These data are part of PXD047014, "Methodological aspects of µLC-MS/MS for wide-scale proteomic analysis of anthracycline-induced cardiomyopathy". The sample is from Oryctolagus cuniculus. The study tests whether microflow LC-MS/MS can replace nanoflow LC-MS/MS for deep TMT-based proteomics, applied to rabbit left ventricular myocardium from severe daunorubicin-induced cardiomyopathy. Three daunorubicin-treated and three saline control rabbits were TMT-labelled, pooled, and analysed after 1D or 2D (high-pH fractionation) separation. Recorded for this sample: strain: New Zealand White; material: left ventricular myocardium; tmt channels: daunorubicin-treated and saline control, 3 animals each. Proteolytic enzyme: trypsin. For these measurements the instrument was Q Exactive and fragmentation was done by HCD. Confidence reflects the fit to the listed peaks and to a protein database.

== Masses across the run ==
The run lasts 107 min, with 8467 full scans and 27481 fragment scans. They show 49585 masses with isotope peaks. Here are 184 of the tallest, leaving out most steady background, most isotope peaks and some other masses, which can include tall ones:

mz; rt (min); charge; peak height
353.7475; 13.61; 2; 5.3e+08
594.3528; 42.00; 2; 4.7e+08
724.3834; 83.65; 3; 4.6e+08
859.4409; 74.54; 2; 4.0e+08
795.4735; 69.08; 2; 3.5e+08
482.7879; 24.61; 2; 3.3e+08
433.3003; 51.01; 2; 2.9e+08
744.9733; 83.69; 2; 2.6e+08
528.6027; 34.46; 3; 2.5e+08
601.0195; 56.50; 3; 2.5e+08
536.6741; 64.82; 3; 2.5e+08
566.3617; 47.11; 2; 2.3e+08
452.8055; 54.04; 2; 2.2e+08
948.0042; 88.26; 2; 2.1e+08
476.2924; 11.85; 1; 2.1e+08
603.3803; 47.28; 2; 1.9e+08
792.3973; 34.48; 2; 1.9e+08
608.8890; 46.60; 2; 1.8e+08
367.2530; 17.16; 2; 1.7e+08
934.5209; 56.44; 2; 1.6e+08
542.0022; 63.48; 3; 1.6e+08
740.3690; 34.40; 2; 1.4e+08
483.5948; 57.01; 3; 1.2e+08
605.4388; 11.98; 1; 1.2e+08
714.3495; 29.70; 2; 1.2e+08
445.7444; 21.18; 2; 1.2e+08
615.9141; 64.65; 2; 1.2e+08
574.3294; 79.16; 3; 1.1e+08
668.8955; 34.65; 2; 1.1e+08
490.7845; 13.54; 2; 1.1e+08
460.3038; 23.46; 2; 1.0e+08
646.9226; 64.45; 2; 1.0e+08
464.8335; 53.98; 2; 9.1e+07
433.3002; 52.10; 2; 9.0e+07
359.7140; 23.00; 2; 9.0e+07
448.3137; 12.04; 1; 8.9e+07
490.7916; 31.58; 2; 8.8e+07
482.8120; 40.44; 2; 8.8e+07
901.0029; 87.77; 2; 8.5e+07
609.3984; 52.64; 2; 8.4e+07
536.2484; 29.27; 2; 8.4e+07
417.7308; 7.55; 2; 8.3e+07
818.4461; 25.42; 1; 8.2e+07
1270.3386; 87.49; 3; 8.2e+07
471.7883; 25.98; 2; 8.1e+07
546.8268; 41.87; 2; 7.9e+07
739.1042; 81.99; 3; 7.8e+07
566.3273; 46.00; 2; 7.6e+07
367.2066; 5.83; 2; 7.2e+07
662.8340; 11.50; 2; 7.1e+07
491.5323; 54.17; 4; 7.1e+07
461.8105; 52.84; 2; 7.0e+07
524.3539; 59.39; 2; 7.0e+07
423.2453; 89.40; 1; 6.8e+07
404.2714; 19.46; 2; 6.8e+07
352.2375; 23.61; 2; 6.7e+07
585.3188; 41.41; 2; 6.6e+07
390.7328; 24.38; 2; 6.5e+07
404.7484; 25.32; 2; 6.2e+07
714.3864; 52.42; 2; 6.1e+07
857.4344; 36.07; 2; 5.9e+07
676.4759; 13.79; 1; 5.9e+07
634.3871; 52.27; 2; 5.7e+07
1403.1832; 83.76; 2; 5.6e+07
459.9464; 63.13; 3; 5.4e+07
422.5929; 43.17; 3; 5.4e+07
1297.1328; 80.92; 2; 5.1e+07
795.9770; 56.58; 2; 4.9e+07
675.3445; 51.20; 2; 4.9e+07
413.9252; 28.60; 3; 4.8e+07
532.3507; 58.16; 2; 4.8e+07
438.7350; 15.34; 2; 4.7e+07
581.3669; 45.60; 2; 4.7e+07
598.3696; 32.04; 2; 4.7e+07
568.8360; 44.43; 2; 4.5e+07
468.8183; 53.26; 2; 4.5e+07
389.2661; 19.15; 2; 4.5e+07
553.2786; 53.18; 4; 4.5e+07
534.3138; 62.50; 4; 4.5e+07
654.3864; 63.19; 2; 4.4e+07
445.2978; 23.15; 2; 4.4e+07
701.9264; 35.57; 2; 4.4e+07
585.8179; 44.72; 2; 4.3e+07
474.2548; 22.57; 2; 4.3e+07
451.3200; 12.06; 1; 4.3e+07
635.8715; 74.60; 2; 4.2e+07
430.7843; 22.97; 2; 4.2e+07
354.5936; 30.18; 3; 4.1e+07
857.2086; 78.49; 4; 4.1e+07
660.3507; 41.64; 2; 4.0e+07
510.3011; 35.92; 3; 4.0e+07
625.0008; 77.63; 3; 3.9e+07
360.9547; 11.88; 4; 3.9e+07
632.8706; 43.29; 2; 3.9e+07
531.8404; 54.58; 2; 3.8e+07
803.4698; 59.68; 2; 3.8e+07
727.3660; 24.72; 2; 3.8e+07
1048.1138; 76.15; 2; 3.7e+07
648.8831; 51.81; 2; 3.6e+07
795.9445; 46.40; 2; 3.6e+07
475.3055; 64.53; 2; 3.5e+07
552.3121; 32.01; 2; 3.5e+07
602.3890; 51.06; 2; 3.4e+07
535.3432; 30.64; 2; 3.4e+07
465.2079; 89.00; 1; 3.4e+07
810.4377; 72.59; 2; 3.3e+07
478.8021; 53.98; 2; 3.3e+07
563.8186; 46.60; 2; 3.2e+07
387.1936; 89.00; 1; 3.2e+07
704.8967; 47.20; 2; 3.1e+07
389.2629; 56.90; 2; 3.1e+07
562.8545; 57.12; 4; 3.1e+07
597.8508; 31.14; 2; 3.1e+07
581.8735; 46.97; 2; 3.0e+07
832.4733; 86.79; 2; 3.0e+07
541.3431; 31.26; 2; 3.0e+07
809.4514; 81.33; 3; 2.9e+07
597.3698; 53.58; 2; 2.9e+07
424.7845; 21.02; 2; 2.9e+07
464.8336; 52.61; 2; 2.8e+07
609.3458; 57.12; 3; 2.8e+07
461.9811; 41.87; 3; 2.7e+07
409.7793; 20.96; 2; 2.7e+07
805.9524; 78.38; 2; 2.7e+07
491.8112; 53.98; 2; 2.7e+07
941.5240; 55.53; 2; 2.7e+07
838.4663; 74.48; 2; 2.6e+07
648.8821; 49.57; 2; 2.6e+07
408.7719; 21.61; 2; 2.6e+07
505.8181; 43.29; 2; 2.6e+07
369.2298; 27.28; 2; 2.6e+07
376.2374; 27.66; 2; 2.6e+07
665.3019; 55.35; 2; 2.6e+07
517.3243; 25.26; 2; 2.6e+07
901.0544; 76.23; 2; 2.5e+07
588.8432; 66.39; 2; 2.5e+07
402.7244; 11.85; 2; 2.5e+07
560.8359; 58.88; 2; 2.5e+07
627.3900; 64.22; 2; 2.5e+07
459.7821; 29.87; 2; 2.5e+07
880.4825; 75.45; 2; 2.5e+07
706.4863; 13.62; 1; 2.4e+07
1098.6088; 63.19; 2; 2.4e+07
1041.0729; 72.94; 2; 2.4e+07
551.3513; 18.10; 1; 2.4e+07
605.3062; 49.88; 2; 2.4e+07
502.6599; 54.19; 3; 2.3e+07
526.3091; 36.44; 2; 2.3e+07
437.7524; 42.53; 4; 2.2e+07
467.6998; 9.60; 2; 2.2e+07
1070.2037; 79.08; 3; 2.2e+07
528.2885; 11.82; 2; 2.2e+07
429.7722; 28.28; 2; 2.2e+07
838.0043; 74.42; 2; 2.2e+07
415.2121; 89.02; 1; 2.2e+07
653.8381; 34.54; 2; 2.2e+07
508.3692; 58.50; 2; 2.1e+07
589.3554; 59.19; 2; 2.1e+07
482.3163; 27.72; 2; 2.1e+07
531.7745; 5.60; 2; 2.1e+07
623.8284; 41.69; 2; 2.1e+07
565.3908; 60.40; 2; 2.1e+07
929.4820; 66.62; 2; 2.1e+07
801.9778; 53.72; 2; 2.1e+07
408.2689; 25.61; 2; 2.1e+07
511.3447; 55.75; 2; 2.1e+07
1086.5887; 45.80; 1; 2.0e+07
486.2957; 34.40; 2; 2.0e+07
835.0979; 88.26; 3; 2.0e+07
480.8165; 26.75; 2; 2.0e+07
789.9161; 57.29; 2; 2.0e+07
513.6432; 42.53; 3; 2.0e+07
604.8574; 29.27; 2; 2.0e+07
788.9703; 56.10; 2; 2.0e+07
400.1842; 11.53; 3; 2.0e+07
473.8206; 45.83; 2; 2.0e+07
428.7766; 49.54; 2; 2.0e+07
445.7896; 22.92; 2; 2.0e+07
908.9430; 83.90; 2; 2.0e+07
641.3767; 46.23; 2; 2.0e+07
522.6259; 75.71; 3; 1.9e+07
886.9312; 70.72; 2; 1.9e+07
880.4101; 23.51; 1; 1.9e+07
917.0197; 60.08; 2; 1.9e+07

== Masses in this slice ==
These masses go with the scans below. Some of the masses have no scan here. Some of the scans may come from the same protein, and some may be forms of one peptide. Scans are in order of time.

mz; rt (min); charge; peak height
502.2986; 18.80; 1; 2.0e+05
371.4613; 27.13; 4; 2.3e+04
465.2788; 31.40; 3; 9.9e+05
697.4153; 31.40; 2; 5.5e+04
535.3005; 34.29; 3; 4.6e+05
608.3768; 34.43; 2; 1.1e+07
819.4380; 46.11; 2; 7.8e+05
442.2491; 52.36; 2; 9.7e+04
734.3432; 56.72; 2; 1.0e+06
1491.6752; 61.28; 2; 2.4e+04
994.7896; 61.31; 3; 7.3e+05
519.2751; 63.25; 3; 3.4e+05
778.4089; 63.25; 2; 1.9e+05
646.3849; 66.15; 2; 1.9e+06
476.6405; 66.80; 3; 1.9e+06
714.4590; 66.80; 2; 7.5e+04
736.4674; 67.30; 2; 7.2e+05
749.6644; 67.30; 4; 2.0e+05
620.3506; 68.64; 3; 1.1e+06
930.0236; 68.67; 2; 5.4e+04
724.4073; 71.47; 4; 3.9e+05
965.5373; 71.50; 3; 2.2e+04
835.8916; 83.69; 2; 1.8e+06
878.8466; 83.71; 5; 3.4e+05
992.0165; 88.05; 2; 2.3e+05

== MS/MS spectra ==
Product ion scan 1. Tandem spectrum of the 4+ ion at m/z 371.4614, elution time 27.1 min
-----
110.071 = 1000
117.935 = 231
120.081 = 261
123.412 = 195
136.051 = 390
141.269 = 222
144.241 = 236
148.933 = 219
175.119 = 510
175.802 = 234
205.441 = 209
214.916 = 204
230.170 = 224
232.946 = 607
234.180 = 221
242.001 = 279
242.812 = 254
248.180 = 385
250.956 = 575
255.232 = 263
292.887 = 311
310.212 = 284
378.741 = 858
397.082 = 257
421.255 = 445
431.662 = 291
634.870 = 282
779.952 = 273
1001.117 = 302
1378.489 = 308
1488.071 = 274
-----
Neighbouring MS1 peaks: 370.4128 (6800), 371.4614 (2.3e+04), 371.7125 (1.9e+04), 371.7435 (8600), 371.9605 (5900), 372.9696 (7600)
Explained peaks: nothing assigned
Best match: no reliable match

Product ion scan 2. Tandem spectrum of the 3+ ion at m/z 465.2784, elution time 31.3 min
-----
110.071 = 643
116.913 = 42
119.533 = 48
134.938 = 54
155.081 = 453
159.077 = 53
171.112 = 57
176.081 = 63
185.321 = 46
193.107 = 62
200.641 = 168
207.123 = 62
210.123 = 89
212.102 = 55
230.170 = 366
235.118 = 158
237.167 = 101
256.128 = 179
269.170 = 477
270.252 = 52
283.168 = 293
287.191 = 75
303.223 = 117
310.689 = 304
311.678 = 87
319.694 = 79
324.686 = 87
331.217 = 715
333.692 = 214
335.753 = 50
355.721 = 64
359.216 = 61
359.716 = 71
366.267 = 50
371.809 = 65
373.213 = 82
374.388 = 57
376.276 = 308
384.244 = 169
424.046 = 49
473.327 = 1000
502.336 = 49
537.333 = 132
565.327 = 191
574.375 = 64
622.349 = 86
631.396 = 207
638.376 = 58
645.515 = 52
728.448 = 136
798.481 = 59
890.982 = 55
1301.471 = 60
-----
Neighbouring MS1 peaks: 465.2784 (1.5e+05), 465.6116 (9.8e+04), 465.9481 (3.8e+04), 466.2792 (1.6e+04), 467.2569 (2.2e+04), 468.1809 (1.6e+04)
Explained peaks:
376.28: y1
473.33: y2
237.17: y2++
574.38: y3
631.40: y4
728.45: y5
331.22: b1
565.33: b3
283.17: b3++
333.69: b4++
355.72: y5-H2O++
324.69: b4-H2O++
373.21: b5-H2O++
303.22: a1
537.33: a3
155.08: int. PG
159.08: int. GT
207.12: int. PH-CO
235.12: int. PH
256.13: int. TPG
110.07: immonium H
230.17: cleaved tag
Best match: [TMT6plex]-TPHTPGTPK[TMT6plex]
Match confidence: 0.99

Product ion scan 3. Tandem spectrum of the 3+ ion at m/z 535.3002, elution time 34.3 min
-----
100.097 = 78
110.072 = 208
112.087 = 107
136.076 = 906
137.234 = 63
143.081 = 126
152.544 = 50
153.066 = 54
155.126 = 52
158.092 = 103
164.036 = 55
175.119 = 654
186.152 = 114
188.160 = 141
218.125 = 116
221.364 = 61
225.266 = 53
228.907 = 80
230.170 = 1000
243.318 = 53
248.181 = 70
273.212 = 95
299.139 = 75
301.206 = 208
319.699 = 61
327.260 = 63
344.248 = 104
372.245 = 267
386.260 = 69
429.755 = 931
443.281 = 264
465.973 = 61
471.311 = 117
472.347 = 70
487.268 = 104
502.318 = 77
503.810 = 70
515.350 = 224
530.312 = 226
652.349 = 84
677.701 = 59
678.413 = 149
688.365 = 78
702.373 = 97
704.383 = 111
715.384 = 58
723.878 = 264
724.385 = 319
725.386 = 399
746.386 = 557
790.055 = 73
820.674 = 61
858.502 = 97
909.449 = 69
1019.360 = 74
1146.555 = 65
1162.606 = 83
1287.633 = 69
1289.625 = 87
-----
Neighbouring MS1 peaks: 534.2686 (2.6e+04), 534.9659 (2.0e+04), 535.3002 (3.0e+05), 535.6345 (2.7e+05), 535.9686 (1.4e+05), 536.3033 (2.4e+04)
Explained peaks:
175.12: y1
858.50: y4
429.76: y4++
487.27: y5++
652.35: y9++
301.21: b1
372.25: b2
443.28: b3
530.31: b4
746.39: b6
909.45: b7
715.38: b9++
158.09: y1-NH3
515.35: y2-NH3
678.41: y3-NH3
273.21: a1
344.25: a2
502.32: a4
143.08: int. AA
112.09: immonium R-NH3
136.08: immonium Y
230.17: cleaved tag
Best match: [TMT6plex]-AAASTDYYK[TMT6plex]R
Match confidence: 0.99

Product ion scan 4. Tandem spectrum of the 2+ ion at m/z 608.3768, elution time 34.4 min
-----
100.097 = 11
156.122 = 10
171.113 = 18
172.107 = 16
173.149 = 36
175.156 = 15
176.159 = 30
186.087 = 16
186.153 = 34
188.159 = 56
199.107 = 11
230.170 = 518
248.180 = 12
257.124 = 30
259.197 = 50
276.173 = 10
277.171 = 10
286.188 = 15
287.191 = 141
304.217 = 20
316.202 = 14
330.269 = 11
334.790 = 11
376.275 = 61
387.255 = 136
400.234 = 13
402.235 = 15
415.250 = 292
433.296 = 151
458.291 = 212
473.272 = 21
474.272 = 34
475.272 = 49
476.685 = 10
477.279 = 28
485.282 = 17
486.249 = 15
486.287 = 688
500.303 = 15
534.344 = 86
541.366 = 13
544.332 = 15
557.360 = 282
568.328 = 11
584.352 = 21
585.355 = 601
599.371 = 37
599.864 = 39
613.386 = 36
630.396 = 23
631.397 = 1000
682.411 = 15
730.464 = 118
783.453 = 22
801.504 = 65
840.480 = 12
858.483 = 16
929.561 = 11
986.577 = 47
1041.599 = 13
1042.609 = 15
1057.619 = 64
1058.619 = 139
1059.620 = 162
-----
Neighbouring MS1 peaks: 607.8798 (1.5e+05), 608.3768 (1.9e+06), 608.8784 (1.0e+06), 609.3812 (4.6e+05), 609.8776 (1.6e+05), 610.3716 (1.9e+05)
Explained peaks:
376.28: y1
433.30: y2
534.34: y3
631.40: y4
316.20: y4++
730.46: y5
801.50: y6
929.56: y7
287.19: b1
415.25: b2
486.29: b3
585.36: b4
682.41: b5
783.45: b6
840.48: b7
613.39: y4-H2O
568.33: b4-NH3
259.20: a1
387.26: a2
458.29: a3
557.36: a4
599.37: prec-H2O++
599.86: prec-NH3++
171.11: int. AV
199.11: int. PT
230.17: cleaved tag
Best match: [TMT6plex]-GQAVPTGK[TMT6plex]
Match confidence: 0.99

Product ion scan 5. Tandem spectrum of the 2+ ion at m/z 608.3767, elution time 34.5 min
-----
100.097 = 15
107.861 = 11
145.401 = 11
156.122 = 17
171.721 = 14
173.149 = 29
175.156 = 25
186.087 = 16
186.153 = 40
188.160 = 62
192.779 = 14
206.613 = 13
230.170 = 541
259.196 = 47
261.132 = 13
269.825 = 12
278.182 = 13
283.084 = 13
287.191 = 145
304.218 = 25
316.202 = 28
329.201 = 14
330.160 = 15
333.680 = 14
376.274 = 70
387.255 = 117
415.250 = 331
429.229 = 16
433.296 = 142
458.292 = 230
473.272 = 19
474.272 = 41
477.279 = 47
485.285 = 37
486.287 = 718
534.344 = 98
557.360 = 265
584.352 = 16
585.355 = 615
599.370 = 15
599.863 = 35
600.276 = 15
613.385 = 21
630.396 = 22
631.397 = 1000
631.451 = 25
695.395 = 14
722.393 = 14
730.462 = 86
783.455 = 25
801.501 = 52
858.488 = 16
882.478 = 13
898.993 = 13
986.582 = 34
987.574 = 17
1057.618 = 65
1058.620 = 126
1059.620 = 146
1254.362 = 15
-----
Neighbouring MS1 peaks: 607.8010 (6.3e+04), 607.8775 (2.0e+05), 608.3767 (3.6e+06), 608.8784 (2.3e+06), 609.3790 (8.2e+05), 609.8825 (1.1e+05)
The same precursor as scan 4 and at about the same time. The peaks in common include scan 4's b6, y1, y2, y3, y4, y4++, y5 and y6.
Explained peaks:
376.27: y1
433.30: y2
534.34: y3
631.40: y4
316.20: y4++
730.46: y5
801.50: y6
287.19: b1
415.25: b2
486.29: b3
585.36: b4
783.46: b6
613.39: y4-H2O
259.20: a1
387.26: a2
458.29: a3
557.36: a4
599.37: prec-H2O++
599.86: prec-NH3++
230.17: cleaved tag
Best match: [TMT6plex]-GQAVPTGK[TMT6plex]
Match confidence: 0.99

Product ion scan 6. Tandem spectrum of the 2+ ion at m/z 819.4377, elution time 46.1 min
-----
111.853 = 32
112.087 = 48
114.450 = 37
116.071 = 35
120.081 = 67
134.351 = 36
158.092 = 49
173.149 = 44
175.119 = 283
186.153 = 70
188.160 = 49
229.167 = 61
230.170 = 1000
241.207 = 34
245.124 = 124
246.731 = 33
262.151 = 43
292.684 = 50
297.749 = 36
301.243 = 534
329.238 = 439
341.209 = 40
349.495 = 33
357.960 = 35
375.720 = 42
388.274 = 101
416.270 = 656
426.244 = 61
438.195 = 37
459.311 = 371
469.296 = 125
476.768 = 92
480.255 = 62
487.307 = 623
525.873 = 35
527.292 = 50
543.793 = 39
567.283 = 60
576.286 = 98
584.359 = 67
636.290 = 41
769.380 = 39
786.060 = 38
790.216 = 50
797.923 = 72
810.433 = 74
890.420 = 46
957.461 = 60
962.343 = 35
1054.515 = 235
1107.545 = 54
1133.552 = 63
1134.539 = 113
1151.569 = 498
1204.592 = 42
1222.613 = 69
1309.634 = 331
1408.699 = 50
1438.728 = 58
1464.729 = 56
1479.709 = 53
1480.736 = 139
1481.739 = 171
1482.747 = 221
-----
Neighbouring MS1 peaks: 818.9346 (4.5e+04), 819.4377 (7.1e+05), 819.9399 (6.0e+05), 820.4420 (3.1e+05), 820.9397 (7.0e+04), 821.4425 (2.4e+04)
Explained peaks:
175.12: y1
262.15: y2
480.26: y4
567.28: y5
769.38: y7
957.46: y9
1054.52: y10
1151.57: y11
576.29: y11++
1222.61: y12
1309.63: y13
329.24: b1
416.27: b2
487.31: b3
584.36: b4
158.09: y1-NH3
245.12: y2-NH3
1133.55: y11-H2O
1134.54: y11-NH3
1204.59: y12-H2O
469.30: b3-H2O
301.24: a1
388.27: a2
459.31: a3
810.43: prec-H2O++
112.09: immonium R-NH3
120.08: immonium F
230.17: cleaved tag
Best match: [TMT6plex]-VSAPPSTTTSAFSR
Match confidence: 0.99

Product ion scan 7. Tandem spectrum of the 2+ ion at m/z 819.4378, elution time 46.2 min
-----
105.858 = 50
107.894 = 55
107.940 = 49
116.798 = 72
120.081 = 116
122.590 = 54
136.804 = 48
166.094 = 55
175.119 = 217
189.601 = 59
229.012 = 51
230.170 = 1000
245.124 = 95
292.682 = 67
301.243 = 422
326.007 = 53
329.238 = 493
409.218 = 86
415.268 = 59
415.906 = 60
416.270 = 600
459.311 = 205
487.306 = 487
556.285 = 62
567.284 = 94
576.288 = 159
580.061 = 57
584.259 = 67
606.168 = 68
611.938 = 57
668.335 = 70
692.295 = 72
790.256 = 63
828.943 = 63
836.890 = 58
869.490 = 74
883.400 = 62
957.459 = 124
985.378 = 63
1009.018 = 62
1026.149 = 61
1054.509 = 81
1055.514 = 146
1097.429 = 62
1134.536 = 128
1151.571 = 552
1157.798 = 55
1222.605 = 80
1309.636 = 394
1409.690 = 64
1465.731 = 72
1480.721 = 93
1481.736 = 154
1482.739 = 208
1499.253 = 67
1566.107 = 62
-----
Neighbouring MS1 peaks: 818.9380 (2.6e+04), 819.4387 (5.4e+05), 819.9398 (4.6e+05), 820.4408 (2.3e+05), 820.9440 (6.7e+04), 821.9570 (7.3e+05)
Same precursor as scan 6 and at about the same time. The peaks in common include that scan's y1, y5, y9, y10, y11, y11++, y12 and y13.
Explained peaks:
175.12: y1
409.22: y3
567.28: y5
668.34: y6
957.46: y9
1054.51: y10
1151.57: y11
576.29: y11++
1222.61: y12
1309.64: y13
329.24: b1
416.27: b2
487.31: b3
869.49: b7
245.12: y2-NH3
1134.54: y11-NH3
301.24: a1
459.31: a3
120.08: immonium F
230.17: cleaved tag
Best match: [TMT6plex]-VSAPPSTTTSAFSR
Match confidence: 0.99

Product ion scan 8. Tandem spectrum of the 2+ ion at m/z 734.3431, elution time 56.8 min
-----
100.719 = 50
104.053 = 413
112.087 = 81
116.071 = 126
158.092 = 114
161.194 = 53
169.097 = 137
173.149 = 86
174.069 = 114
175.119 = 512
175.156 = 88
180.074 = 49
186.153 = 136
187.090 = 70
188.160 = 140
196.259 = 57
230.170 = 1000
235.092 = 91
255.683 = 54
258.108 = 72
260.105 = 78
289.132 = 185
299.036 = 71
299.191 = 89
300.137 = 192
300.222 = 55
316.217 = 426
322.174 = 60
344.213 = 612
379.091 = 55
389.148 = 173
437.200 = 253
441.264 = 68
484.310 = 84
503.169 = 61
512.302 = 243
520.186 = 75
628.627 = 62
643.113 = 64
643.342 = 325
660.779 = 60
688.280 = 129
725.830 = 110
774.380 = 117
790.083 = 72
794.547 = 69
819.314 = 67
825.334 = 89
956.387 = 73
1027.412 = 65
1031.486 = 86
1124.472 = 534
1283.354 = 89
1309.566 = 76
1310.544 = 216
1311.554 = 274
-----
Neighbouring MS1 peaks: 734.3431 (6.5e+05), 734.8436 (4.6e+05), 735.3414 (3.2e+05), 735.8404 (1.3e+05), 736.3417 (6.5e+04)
Explained peaks:
175.12: y1
437.20: y3
825.33: y6
956.39: y7
1027.41: y8
1124.47: y9
344.21: b1
441.26: b2
512.30: b3
643.34: b4
774.38: b5
1031.49: b7
158.09: y1-NH3
289.13: y2-NH3
316.22: a1
484.31: a3
725.83: prec-NH3++
169.10: int. PA
258.11: int. QE
260.11: int. MQ
300.14: int. PAM
389.15: int. MQE
520.19: int. MMQE
688.28: int. PAMMQE
104.05: immonium M
112.09: immonium R-NH3
230.17: cleaved tag
Best match: [TMT6plex]-NPAMMQEMMR
Match confidence: 0.99

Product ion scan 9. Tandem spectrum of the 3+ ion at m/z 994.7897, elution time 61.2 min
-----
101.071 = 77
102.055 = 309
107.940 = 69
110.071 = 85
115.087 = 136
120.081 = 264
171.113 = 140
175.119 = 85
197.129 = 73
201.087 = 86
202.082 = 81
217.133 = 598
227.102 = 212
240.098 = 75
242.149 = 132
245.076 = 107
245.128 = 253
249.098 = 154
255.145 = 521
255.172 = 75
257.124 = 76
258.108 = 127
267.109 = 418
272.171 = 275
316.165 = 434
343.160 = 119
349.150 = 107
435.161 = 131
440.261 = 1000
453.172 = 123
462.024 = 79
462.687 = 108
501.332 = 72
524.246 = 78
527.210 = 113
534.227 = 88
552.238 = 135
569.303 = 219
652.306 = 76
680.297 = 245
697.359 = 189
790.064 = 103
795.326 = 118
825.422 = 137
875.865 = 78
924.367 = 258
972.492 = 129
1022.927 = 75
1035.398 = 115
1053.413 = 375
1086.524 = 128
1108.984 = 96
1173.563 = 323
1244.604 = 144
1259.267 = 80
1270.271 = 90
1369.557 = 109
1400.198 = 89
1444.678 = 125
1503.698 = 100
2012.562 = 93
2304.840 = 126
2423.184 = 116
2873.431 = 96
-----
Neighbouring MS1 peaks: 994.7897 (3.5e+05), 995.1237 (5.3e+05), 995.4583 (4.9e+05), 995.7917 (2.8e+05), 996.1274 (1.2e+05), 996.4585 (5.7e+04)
Explained peaks:
175.12: y1
272.17: y2
440.26: y4
569.30: y5
697.36: y6
825.42: y7
972.49: y8
1086.52: y9
1173.56: y10
1244.60: y11
1444.68: y13
267.11: b2
453.17: b4
552.24: b5
680.30: b7
795.33: b8
924.37: b9
462.69: b9++
1053.41: b10
527.21: b10++
255.15: y2-NH3
249.10: b2-H2O
435.16: b4-H2O
534.23: b5-H2O
1035.40: b10-H2O
102.06: a1
524.25: a5
652.31: a7
171.11: int. LG
201.09: int. AE
202.08: int. SN
217.13: int. PF-CO
227.10: int. EP
240.10: int. QE-H2O
242.15: int. ALG
245.08: int. DE
245.13: int. PF
257.12: int. QQ
258.11: int. QE
316.17: int. PFA
343.16: int. GEVG
349.15: int. SNF
101.07: immonium Q
110.07: immonium H
120.08: immonium F
Best match: EHGEVGADEEPFALGAEASNFQQEPAPR
Match confidence: 0.99

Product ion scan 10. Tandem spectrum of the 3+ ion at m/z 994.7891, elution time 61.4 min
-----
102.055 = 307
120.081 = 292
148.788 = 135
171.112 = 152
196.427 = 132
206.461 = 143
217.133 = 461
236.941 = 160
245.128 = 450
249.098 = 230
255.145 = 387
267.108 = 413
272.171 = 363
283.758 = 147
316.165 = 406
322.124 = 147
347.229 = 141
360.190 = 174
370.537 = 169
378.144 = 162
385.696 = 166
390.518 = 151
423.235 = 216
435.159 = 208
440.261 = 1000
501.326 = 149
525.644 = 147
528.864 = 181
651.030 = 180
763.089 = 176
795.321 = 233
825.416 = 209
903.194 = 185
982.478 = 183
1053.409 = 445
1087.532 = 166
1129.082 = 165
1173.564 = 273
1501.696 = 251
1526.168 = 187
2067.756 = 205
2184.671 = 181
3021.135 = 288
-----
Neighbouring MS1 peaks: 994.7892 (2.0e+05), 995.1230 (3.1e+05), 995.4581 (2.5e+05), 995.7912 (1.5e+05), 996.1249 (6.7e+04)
The same precursor as scan 9 and at about the same time. Shared peaks include scan 9's b2, b8, b10, y2, y4, y7 and y10.
Explained peaks:
272.17: y2
440.26: y4
825.42: y7
1173.56: y10
1501.70: y14
267.11: b2
795.32: b8
1053.41: b10
255.15: y2-NH3
423.24: y4-NH3
249.10: b2-H2O
435.16: b4-H2O
102.06: a1
171.11: int. LG
217.13: int. PF-CO
245.13: int. PF
316.17: int. PFA
120.08: immonium F
Best match: EHGEVGADEEPFALGAEASNFQQEPAPR
Match confidence: 0.90

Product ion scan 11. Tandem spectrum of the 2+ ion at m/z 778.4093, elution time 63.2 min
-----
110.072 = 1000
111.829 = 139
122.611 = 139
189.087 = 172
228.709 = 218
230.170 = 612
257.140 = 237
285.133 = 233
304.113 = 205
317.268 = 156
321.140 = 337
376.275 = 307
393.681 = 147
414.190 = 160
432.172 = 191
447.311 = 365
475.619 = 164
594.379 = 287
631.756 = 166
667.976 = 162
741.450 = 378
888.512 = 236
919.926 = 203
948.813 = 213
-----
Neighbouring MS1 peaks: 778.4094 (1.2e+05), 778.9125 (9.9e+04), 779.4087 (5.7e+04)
Explained peaks:
376.28: y1
447.31: y2
594.38: y3
741.45: y4
888.51: y5
189.09: b2
304.11: b3
432.17: b4
257.14: int. HF-CO
285.13: int. HF
110.07: immonium H
230.17: cleaved tag
Best match: TSDQVHFFFAK[TMT6plex]
Match confidence: 0.99

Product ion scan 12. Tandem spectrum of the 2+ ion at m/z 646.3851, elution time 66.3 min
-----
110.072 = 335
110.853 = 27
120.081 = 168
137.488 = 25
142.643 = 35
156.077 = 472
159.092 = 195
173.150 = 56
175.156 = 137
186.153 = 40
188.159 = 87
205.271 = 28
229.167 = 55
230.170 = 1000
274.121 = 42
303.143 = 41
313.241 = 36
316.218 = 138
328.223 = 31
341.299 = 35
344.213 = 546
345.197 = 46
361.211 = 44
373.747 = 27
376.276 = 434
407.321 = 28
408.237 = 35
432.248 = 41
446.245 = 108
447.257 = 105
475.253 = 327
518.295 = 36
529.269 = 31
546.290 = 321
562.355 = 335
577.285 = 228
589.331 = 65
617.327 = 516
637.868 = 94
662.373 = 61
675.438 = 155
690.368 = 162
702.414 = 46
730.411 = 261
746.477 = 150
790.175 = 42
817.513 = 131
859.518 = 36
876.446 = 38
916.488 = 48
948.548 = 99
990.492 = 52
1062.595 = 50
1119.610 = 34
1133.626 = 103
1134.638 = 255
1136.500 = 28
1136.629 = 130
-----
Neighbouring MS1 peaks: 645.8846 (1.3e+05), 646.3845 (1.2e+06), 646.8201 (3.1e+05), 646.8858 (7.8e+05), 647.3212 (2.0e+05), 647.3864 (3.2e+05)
Explained peaks:
376.28: y1
562.36: y2
675.44: y3
746.48: y4
817.51: y5
948.55: y6
344.21: b1
475.25: b2
546.29: b3
617.33: b4
730.41: b5
916.49: b6
529.27: b3-NH3
316.22: a1
447.26: a2
518.30: a3
589.33: a4
702.41: a5
637.87: prec-NH3++
274.12: int. MAA
159.09: immonium W
230.17: cleaved tag
Best match: [TMT6plex]-NMAALWK[TMT6plex]
Match confidence: 0.99

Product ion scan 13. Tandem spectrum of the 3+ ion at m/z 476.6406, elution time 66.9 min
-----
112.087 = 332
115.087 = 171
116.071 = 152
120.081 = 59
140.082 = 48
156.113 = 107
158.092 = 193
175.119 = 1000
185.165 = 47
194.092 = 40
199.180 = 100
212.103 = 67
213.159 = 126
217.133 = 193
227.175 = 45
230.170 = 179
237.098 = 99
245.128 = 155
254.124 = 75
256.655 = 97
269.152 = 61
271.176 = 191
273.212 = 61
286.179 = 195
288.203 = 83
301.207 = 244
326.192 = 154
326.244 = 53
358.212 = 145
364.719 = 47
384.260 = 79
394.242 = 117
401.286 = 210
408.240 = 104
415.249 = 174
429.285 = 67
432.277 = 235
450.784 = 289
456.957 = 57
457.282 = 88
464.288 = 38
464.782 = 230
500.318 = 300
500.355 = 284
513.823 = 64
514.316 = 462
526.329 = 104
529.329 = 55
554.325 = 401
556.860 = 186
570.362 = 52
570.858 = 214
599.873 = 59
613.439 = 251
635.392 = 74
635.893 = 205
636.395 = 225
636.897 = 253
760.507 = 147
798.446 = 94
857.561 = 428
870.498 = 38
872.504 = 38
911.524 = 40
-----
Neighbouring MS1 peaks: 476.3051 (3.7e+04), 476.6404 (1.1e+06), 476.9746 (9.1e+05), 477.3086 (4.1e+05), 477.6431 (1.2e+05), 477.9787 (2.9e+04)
Explained peaks:
175.12: y1
288.20: y2
401.29: y3
500.36: y4
613.44: y5
760.51: y6
857.56: y7
429.29: y7++
301.21: b1
415.25: b2
286.18: b3++
408.24: b5++
464.78: b6++
514.32: b7++
570.86: b8++
158.09: y1-NH3
271.18: y2-NH3
384.26: y3-NH3
554.33: b3-NH3
326.19: b4-NH3++
798.45: b5-NH3
911.52: b6-NH3
273.21: a1
185.17: int. LV-CO
199.18: int. LI-CO
213.16: int. LV
217.13: int. PF-CO
227.18: int. LI
245.13: int. PF
326.24: int. LVL
358.21: int. PFL
457.28: int. PFLV
570.36: int. PFLVL
112.09: immonium R-NH3
120.08: immonium F
230.17: cleaved tag
Best match: [TMT6plex]-ANRPFLVLIR
Match confidence: 0.99

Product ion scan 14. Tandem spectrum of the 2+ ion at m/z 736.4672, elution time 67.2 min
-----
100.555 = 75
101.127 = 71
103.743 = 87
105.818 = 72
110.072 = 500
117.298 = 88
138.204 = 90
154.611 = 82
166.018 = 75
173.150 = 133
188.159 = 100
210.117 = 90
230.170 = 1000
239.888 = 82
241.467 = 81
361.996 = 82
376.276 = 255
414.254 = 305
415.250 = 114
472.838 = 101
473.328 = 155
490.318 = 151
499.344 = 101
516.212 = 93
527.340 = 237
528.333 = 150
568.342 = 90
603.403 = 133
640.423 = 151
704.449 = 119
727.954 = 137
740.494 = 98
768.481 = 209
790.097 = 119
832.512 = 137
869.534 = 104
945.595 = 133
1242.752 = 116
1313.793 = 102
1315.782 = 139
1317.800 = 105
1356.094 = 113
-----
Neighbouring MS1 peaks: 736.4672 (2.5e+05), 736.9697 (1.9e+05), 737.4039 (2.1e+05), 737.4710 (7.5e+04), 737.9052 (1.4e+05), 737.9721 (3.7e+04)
Explained peaks:
376.28: y1
490.32: y2
603.40: y3
704.45: y4
832.51: y5
945.60: y6
414.25: b2
527.34: b3
640.42: b4
768.48: b5
869.53: b6
499.34: a3
727.95: prec-NH3++
230.17: cleaved tag
Best match: [TMT6plex]-PSILQTINK[TMT6plex]
Match confidence: 0.99

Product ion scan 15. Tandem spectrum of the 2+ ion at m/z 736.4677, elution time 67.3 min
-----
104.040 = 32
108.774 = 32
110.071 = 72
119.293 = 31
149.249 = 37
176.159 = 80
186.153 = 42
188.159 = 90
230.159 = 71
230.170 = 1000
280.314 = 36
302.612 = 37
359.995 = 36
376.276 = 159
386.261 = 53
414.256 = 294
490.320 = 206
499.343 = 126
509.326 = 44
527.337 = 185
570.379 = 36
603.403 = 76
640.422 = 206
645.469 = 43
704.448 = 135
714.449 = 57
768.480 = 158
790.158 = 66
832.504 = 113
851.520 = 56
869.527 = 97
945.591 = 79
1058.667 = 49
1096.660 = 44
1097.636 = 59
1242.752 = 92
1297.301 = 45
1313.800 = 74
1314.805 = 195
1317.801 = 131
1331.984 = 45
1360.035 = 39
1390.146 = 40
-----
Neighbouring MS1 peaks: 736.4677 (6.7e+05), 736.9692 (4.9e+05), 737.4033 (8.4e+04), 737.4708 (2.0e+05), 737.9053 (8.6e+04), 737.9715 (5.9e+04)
Same precursor as scan 14 and at about the same time. The peaks in common include scan 14's b5, b6, y1, y2, y3, y4, y5 and y6.
Explained peaks:
376.28: y1
490.32: y2
603.40: y3
704.45: y4
832.50: y5
945.59: y6
1058.67: y7
414.26: b2
527.34: b3
640.42: b4
768.48: b5
869.53: b6
1096.66: b8
509.33: b3-H2O
851.52: b6-H2O
386.26: a2
499.34: a3
230.17: cleaved tag
Best match: [TMT6plex]-PSILQTINK[TMT6plex]
Match confidence: 0.99

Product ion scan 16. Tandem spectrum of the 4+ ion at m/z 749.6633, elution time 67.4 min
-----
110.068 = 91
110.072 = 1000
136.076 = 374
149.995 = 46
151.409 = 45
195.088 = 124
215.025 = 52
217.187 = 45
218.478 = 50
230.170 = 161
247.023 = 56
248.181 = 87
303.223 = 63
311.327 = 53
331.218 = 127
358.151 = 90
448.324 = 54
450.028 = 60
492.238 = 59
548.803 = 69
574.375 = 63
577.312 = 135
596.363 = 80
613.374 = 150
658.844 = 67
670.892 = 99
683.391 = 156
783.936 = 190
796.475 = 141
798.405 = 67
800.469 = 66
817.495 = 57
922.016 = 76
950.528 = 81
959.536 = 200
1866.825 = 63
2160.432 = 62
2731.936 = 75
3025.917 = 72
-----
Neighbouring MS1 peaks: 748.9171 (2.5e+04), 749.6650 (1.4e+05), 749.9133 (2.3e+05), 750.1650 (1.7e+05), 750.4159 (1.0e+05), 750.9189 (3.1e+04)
Explained peaks:
574.38: y3
800.47: y5
613.37: y9++
670.89: y10++
783.94: y12++
922.02: y14++
950.53: y15++
331.22: b1
596.36: b4
683.39: b5
796.48: b6
959.54: b7
548.80: b8++
577.31: b9++
658.84: b10++
303.22: a1
195.09: int. HG
358.15: int. YHG
110.07: immonium H
136.08: immonium Y
230.17: cleaved tag
Best match: [TMT6plex]-TPPASLYHGYLPEN[Deamidated]GVLRPEPTK[TMT6plex]
Match confidence: 0.98

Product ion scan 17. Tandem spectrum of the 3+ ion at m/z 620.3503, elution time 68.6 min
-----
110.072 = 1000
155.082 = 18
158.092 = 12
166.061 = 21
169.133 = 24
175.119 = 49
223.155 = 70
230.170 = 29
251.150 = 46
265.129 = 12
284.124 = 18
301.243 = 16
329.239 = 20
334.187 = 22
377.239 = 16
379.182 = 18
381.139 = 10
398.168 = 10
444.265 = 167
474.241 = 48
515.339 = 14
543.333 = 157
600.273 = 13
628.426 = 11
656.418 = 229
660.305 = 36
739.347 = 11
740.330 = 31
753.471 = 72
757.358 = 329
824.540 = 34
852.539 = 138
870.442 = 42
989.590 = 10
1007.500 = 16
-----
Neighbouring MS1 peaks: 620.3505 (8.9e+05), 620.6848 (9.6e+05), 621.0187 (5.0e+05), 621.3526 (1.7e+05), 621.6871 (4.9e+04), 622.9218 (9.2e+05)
Explained peaks:
175.12: y1
474.24: y4
660.31: y6
757.36: y7
379.18: y7++
870.44: y8
1007.50: y9
329.24: b1
444.27: b2
543.33: b3
656.42: b4
753.47: b5
852.54: b6
989.59: b7
158.09: y1-NH3
739.35: y7-H2O
740.33: y7-NH3
301.24: a1
515.34: a3
628.43: a4
824.54: a6
155.08: int. PG
223.16: int. HL-CO
251.15: int. HL
284.12: int. PGE
334.19: int. PVH
398.17: int. PGEN
110.07: immonium H
230.17: cleaved tag
Best match: [TMT6plex]-VDVLPVHLPGENGQR
Match confidence: 0.99

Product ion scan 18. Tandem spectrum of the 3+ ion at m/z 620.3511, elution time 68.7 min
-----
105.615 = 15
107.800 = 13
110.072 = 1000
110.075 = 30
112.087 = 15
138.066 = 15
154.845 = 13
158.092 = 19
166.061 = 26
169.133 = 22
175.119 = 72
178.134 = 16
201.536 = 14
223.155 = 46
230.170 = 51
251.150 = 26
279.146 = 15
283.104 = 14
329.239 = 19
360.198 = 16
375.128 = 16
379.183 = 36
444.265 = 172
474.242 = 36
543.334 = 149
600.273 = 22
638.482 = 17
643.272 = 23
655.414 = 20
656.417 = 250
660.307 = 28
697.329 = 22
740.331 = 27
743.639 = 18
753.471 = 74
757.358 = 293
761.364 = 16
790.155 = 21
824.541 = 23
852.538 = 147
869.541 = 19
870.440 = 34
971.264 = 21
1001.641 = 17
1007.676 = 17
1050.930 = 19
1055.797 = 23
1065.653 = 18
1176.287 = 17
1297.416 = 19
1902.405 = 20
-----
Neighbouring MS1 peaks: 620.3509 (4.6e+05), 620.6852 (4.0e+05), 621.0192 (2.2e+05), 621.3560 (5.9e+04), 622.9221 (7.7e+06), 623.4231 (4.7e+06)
Same precursor as scan 17 and at about the same time. Shared peaks include that scan's b5, b6, y1, y4, y6, y7, y7++ and y8.
Explained peaks:
175.12: y1
360.20: y3
474.24: y4
660.31: y6
757.36: y7
379.18: y7++
870.44: y8
329.24: b1
444.27: b2
543.33: b3
656.42: b4
753.47: b5
852.54: b6
158.09: y1-NH3
740.33: y7-NH3
824.54: a6
223.16: int. HL-CO
251.15: int. HL
110.07: immonium H
112.09: immonium R-NH3
230.17: cleaved tag
Best match: [TMT6plex]-VDVLPVHLPGENGQR
Match confidence: 0.99

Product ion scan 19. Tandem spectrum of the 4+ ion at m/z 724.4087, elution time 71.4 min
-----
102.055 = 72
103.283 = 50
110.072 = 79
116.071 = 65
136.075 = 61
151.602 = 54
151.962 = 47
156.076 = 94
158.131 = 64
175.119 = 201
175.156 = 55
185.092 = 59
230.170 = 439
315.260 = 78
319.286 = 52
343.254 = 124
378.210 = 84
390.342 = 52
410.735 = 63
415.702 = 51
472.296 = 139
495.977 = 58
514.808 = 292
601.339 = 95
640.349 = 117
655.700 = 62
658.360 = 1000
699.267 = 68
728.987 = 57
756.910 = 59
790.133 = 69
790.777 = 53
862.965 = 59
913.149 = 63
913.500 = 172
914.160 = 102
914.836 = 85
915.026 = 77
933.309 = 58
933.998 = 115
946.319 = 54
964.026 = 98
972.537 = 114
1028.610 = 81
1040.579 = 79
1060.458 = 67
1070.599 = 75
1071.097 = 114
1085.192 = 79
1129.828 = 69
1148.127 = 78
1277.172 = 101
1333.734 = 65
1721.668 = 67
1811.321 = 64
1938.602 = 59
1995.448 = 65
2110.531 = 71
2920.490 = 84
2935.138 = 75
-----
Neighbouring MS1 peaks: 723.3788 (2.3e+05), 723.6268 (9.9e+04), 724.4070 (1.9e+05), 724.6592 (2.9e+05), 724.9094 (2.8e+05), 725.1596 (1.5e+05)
Explained peaks:
175.12: y1
1028.61: y6
514.81: y6++
972.54: y14++
1070.60: y16++
343.25: b1
472.30: b2
601.34: b3
658.36: b4
934.00: b15++
756.91: y10-NH3++
913.50: y13-NH3++
964.03: y14-NH3++
640.35: b4-H2O
315.26: a1
102.06: immonium E
136.08: immonium Y
230.17: cleaved tag
1071.10: y16++ iso1
Best match: [TMT6plex]-LEEGPPVTTVLTREDGLK[TMT6plex]YYR
Match confidence: 0.90

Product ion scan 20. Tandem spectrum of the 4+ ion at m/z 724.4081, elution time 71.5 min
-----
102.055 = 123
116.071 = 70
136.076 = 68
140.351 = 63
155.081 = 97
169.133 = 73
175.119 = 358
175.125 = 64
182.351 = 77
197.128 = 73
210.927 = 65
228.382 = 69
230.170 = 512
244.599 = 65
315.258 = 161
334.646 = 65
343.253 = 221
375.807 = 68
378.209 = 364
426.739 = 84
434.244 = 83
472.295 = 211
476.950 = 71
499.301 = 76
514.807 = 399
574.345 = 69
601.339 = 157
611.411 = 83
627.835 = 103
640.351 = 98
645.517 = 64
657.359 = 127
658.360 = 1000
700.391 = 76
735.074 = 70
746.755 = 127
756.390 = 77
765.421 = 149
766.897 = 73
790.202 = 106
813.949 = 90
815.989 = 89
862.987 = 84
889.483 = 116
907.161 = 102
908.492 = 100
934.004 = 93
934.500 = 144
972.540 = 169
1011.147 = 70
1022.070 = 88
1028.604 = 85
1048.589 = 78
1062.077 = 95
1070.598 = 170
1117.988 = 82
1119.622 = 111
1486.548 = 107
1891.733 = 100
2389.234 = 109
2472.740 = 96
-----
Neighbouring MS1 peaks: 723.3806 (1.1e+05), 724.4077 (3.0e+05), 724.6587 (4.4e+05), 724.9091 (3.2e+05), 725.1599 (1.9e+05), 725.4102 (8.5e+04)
The same precursor as scan 19 and at about the same time. Recurring here: scan 19's b3, b4, b15++, y1, y6, y6++, y14++ and y16++.
Explained peaks:
175.12: y1
1028.60: y6
514.81: y6++
765.42: y10++
972.54: y14++
1022.07: y15++
1070.60: y16++
343.25: b1
472.30: b2
601.34: b3
658.36: b4
934.00: b15++
627.84: y8-H2O++
862.99: y12-NH3++
1062.08: y16-NH3++
640.35: b4-H2O
315.26: a1
155.08: int. GP
169.13: int. PV-CO
197.13: int. PV
102.06: immonium E
136.08: immonium Y
230.17: cleaved tag
934.50: b15++ iso1
Best match: [TMT6plex]-LEEGPPVTTVLTREDGLK[TMT6plex]YYR
Match confidence: 0.99

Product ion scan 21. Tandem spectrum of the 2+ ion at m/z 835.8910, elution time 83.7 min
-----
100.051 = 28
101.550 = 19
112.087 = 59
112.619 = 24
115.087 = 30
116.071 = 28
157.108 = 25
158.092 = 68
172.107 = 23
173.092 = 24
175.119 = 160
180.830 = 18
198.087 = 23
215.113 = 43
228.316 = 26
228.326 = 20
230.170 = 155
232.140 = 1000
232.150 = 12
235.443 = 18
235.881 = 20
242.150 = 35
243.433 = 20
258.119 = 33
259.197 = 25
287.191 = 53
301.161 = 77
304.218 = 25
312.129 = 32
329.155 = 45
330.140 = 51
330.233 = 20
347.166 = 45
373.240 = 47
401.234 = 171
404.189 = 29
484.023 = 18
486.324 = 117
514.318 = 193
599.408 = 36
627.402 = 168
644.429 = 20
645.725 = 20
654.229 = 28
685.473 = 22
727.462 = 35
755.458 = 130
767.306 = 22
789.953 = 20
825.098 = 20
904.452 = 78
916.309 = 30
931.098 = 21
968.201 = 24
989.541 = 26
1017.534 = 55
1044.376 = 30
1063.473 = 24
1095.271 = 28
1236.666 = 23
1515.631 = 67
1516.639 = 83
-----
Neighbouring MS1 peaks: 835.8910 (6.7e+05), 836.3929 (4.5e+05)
Explained peaks:
175.12: y1
232.14: y2
347.17: y3
404.19: y4
654.23: y6
767.31: y7
916.31: y8
1044.38: y9
287.19: b1
401.23: b2
514.32: b3
627.40: b4
755.46: b5
904.45: b6
1017.53: b7
157.11: y1-H2O
158.09: y1-NH3
215.11: y2-NH3
329.16: y3-H2O
330.14: y3-NH3
259.20: a1
373.24: a2
486.32: a3
599.41: a4
727.46: a5
989.54: a7
242.15: int. LQ
112.09: immonium R-NH3
230.17: cleaved tag
Best match: [TMT6plex]-GNLLQC[Methylthio]IC[Methylthio]TGN[Deamidated]GR
Match confidence: 0.99

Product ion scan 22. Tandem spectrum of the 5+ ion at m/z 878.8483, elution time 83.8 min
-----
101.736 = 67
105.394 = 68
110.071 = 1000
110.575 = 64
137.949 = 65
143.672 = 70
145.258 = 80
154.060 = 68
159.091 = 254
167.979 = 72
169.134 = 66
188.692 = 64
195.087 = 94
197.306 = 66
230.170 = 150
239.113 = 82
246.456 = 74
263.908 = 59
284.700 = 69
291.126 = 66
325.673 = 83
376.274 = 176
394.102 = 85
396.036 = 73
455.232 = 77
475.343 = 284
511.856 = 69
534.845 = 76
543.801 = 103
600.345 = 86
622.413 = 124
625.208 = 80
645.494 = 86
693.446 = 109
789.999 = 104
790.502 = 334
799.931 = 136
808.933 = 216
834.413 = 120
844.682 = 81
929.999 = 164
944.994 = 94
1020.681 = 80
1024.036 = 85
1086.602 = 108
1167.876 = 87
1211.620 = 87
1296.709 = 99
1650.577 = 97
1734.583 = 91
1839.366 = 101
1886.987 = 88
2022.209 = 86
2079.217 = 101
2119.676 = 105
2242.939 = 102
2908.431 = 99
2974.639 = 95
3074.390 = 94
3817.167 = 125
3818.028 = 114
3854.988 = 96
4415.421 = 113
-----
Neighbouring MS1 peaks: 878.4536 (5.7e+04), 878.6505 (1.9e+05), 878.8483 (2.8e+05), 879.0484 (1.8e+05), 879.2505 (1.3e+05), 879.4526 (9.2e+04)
Explained peaks:
376.27: y1
475.34: y2
622.41: y3
693.45: y4
790.50: y5
1296.71: y9
1086.60: b7
543.80: b7++
600.35: b8++
808.93: b12++
930.00: b14++
834.41: b19+++
799.93: b12-H2O++
1839.37: b29-H2O++
195.09: int. HG
239.11: int. HT
110.07: immonium H
159.09: immonium W
230.17: cleaved tag
Best match: [TMT6plex]-REVETIELTTTNLEWLHGC[Methylthio]PPPYHTFEEPAFVK[TMT6plex] isolated at M+2
Match confidence: 0.90

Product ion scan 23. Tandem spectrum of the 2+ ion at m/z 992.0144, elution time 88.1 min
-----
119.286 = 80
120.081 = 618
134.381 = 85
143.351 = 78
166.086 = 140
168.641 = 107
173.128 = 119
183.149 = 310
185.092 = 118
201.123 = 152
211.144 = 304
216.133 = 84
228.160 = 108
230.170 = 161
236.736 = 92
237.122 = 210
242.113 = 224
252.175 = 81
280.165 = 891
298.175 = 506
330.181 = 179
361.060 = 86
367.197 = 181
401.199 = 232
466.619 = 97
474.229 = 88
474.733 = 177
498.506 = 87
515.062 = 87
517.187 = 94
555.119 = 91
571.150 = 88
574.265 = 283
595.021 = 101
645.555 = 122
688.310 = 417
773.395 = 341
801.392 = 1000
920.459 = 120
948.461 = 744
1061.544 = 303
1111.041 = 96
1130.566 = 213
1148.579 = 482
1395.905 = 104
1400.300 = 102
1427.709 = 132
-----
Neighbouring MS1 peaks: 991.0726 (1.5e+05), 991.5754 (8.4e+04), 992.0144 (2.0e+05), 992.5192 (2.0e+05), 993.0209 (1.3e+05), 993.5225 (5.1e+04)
Explained peaks:
166.09: y1
237.12: y2
574.27: b3
688.31: b4
801.39: b5
948.46: b6
1061.54: b7
1148.58: b8
1130.57: b8-H2O
773.40: a5
920.46: a6
173.13: int. LS-CO
183.15: int. PL-CO
185.09: int. SP
201.12: int. LS
211.14: int. PL
280.17: int. LSP-H2O
298.18: int. LSP
120.08: immonium F
230.17: cleaved tag
Best match: [TMT6plex]-DNDNIFLSPLSISTAF
Match confidence: 0.99

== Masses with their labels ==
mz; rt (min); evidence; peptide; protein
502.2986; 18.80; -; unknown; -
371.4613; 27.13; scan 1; unknown; -
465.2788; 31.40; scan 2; [TMT6plex]-TPHTPGTPK[TMT6plex]; MAP2
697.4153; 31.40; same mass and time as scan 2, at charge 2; [TMT6plex]-TPHTPGTPK[TMT6plex]; MAP2
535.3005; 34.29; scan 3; [TMT6plex]-AAASTDYYK[TMT6plex]R; PDHA1
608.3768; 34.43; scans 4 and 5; [TMT6plex]-GQAVPTGK[TMT6plex]; SYNPO
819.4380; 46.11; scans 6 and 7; [TMT6plex]-VSAPPSTTTSAFSR; SYNPO
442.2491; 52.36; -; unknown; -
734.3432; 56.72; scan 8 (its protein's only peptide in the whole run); [TMT6plex]-NPAMMQEMMR; UBQLN1 (rests on one peptide)
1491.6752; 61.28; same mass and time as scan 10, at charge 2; EHGEVGADEEPFALGAEASNFQQEPAPR; SYNPO
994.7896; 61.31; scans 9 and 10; EHGEVGADEEPFALGAEASNFQQEPAPR; SYNPO
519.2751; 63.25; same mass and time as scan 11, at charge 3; TSDQVHFFFAK[TMT6plex]; SERPINC1
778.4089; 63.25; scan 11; TSDQVHFFFAK[TMT6plex]; SERPINC1
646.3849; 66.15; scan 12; [TMT6plex]-NMAALWK[TMT6plex]; PDHA1
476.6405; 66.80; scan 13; [TMT6plex]-ANRPFLVLIR; SERPINC1
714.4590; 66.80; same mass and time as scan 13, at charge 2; [TMT6plex]-ANRPFLVLIR; SERPINC1
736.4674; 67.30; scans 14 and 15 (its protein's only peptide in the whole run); [TMT6plex]-PSILQTINK[TMT6plex]; SLC16A1 (rests on one peptide)
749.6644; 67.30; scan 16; [TMT6plex]-TPPASLYHGYLPEN[Deamidated]GVLRPEPTK[TMT6plex]; SYNPO
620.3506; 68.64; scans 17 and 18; [TMT6plex]-VDVLPVHLPGENGQR; FN1
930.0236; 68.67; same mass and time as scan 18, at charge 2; [TMT6plex]-VDVLPVHLPGENGQR; FN1
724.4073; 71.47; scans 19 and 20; [TMT6plex]-LEEGPPVTTVLTREDGLK[TMT6plex]YYR; PDHA1
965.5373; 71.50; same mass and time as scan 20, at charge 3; [TMT6plex]-LEEGPPVTTVLTREDGLK[TMT6plex]YYR; PDHA1
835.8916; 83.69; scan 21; [TMT6plex]-GNLLQC[Methylthio]IC[Methylthio]TGN[Deamidated]GR; FN1
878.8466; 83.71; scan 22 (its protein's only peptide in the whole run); [TMT6plex]-REVETIELTTTNLEWLHGC[Methylthio]PPPYHTFEEPAFVK[TMT6plex] isolated at M+2; MT-CO1 (rests on one peptide)
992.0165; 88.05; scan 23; [TMT6plex]-DNDNIFLSPLSISTAF; SERPINC1

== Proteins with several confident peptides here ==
- Scans 3, 12, 19 and 20: 3 peptides of Pyruvate dehydrogenase E1 component subunit alpha (PDHA1, A0A5F9DSA1). These scans cover residues 55-75, 218-224 and 245-254 of its 399 residues.
- Scans 4, 5, 6, 7, 9, 10 and 16: 4 peptides of Synaptopodin (SYNPO, G1SWW4). These scans cover residues 390-403, 587-594, 641-668 and 771-793 of its 1128 residues.
- Scans 11, 13 and 23: 3 peptides of Antithrombin-III (SERPINC1, G1SIK0). These scans cover residues 105-120, 148-158 and 437-446 of its 465 residues.
- Scans 17, 18 and 21: 2 peptides of Fibronectin (FN1, Q28749). These scans cover residues 203-215 and 889-903 of its 2427 residues.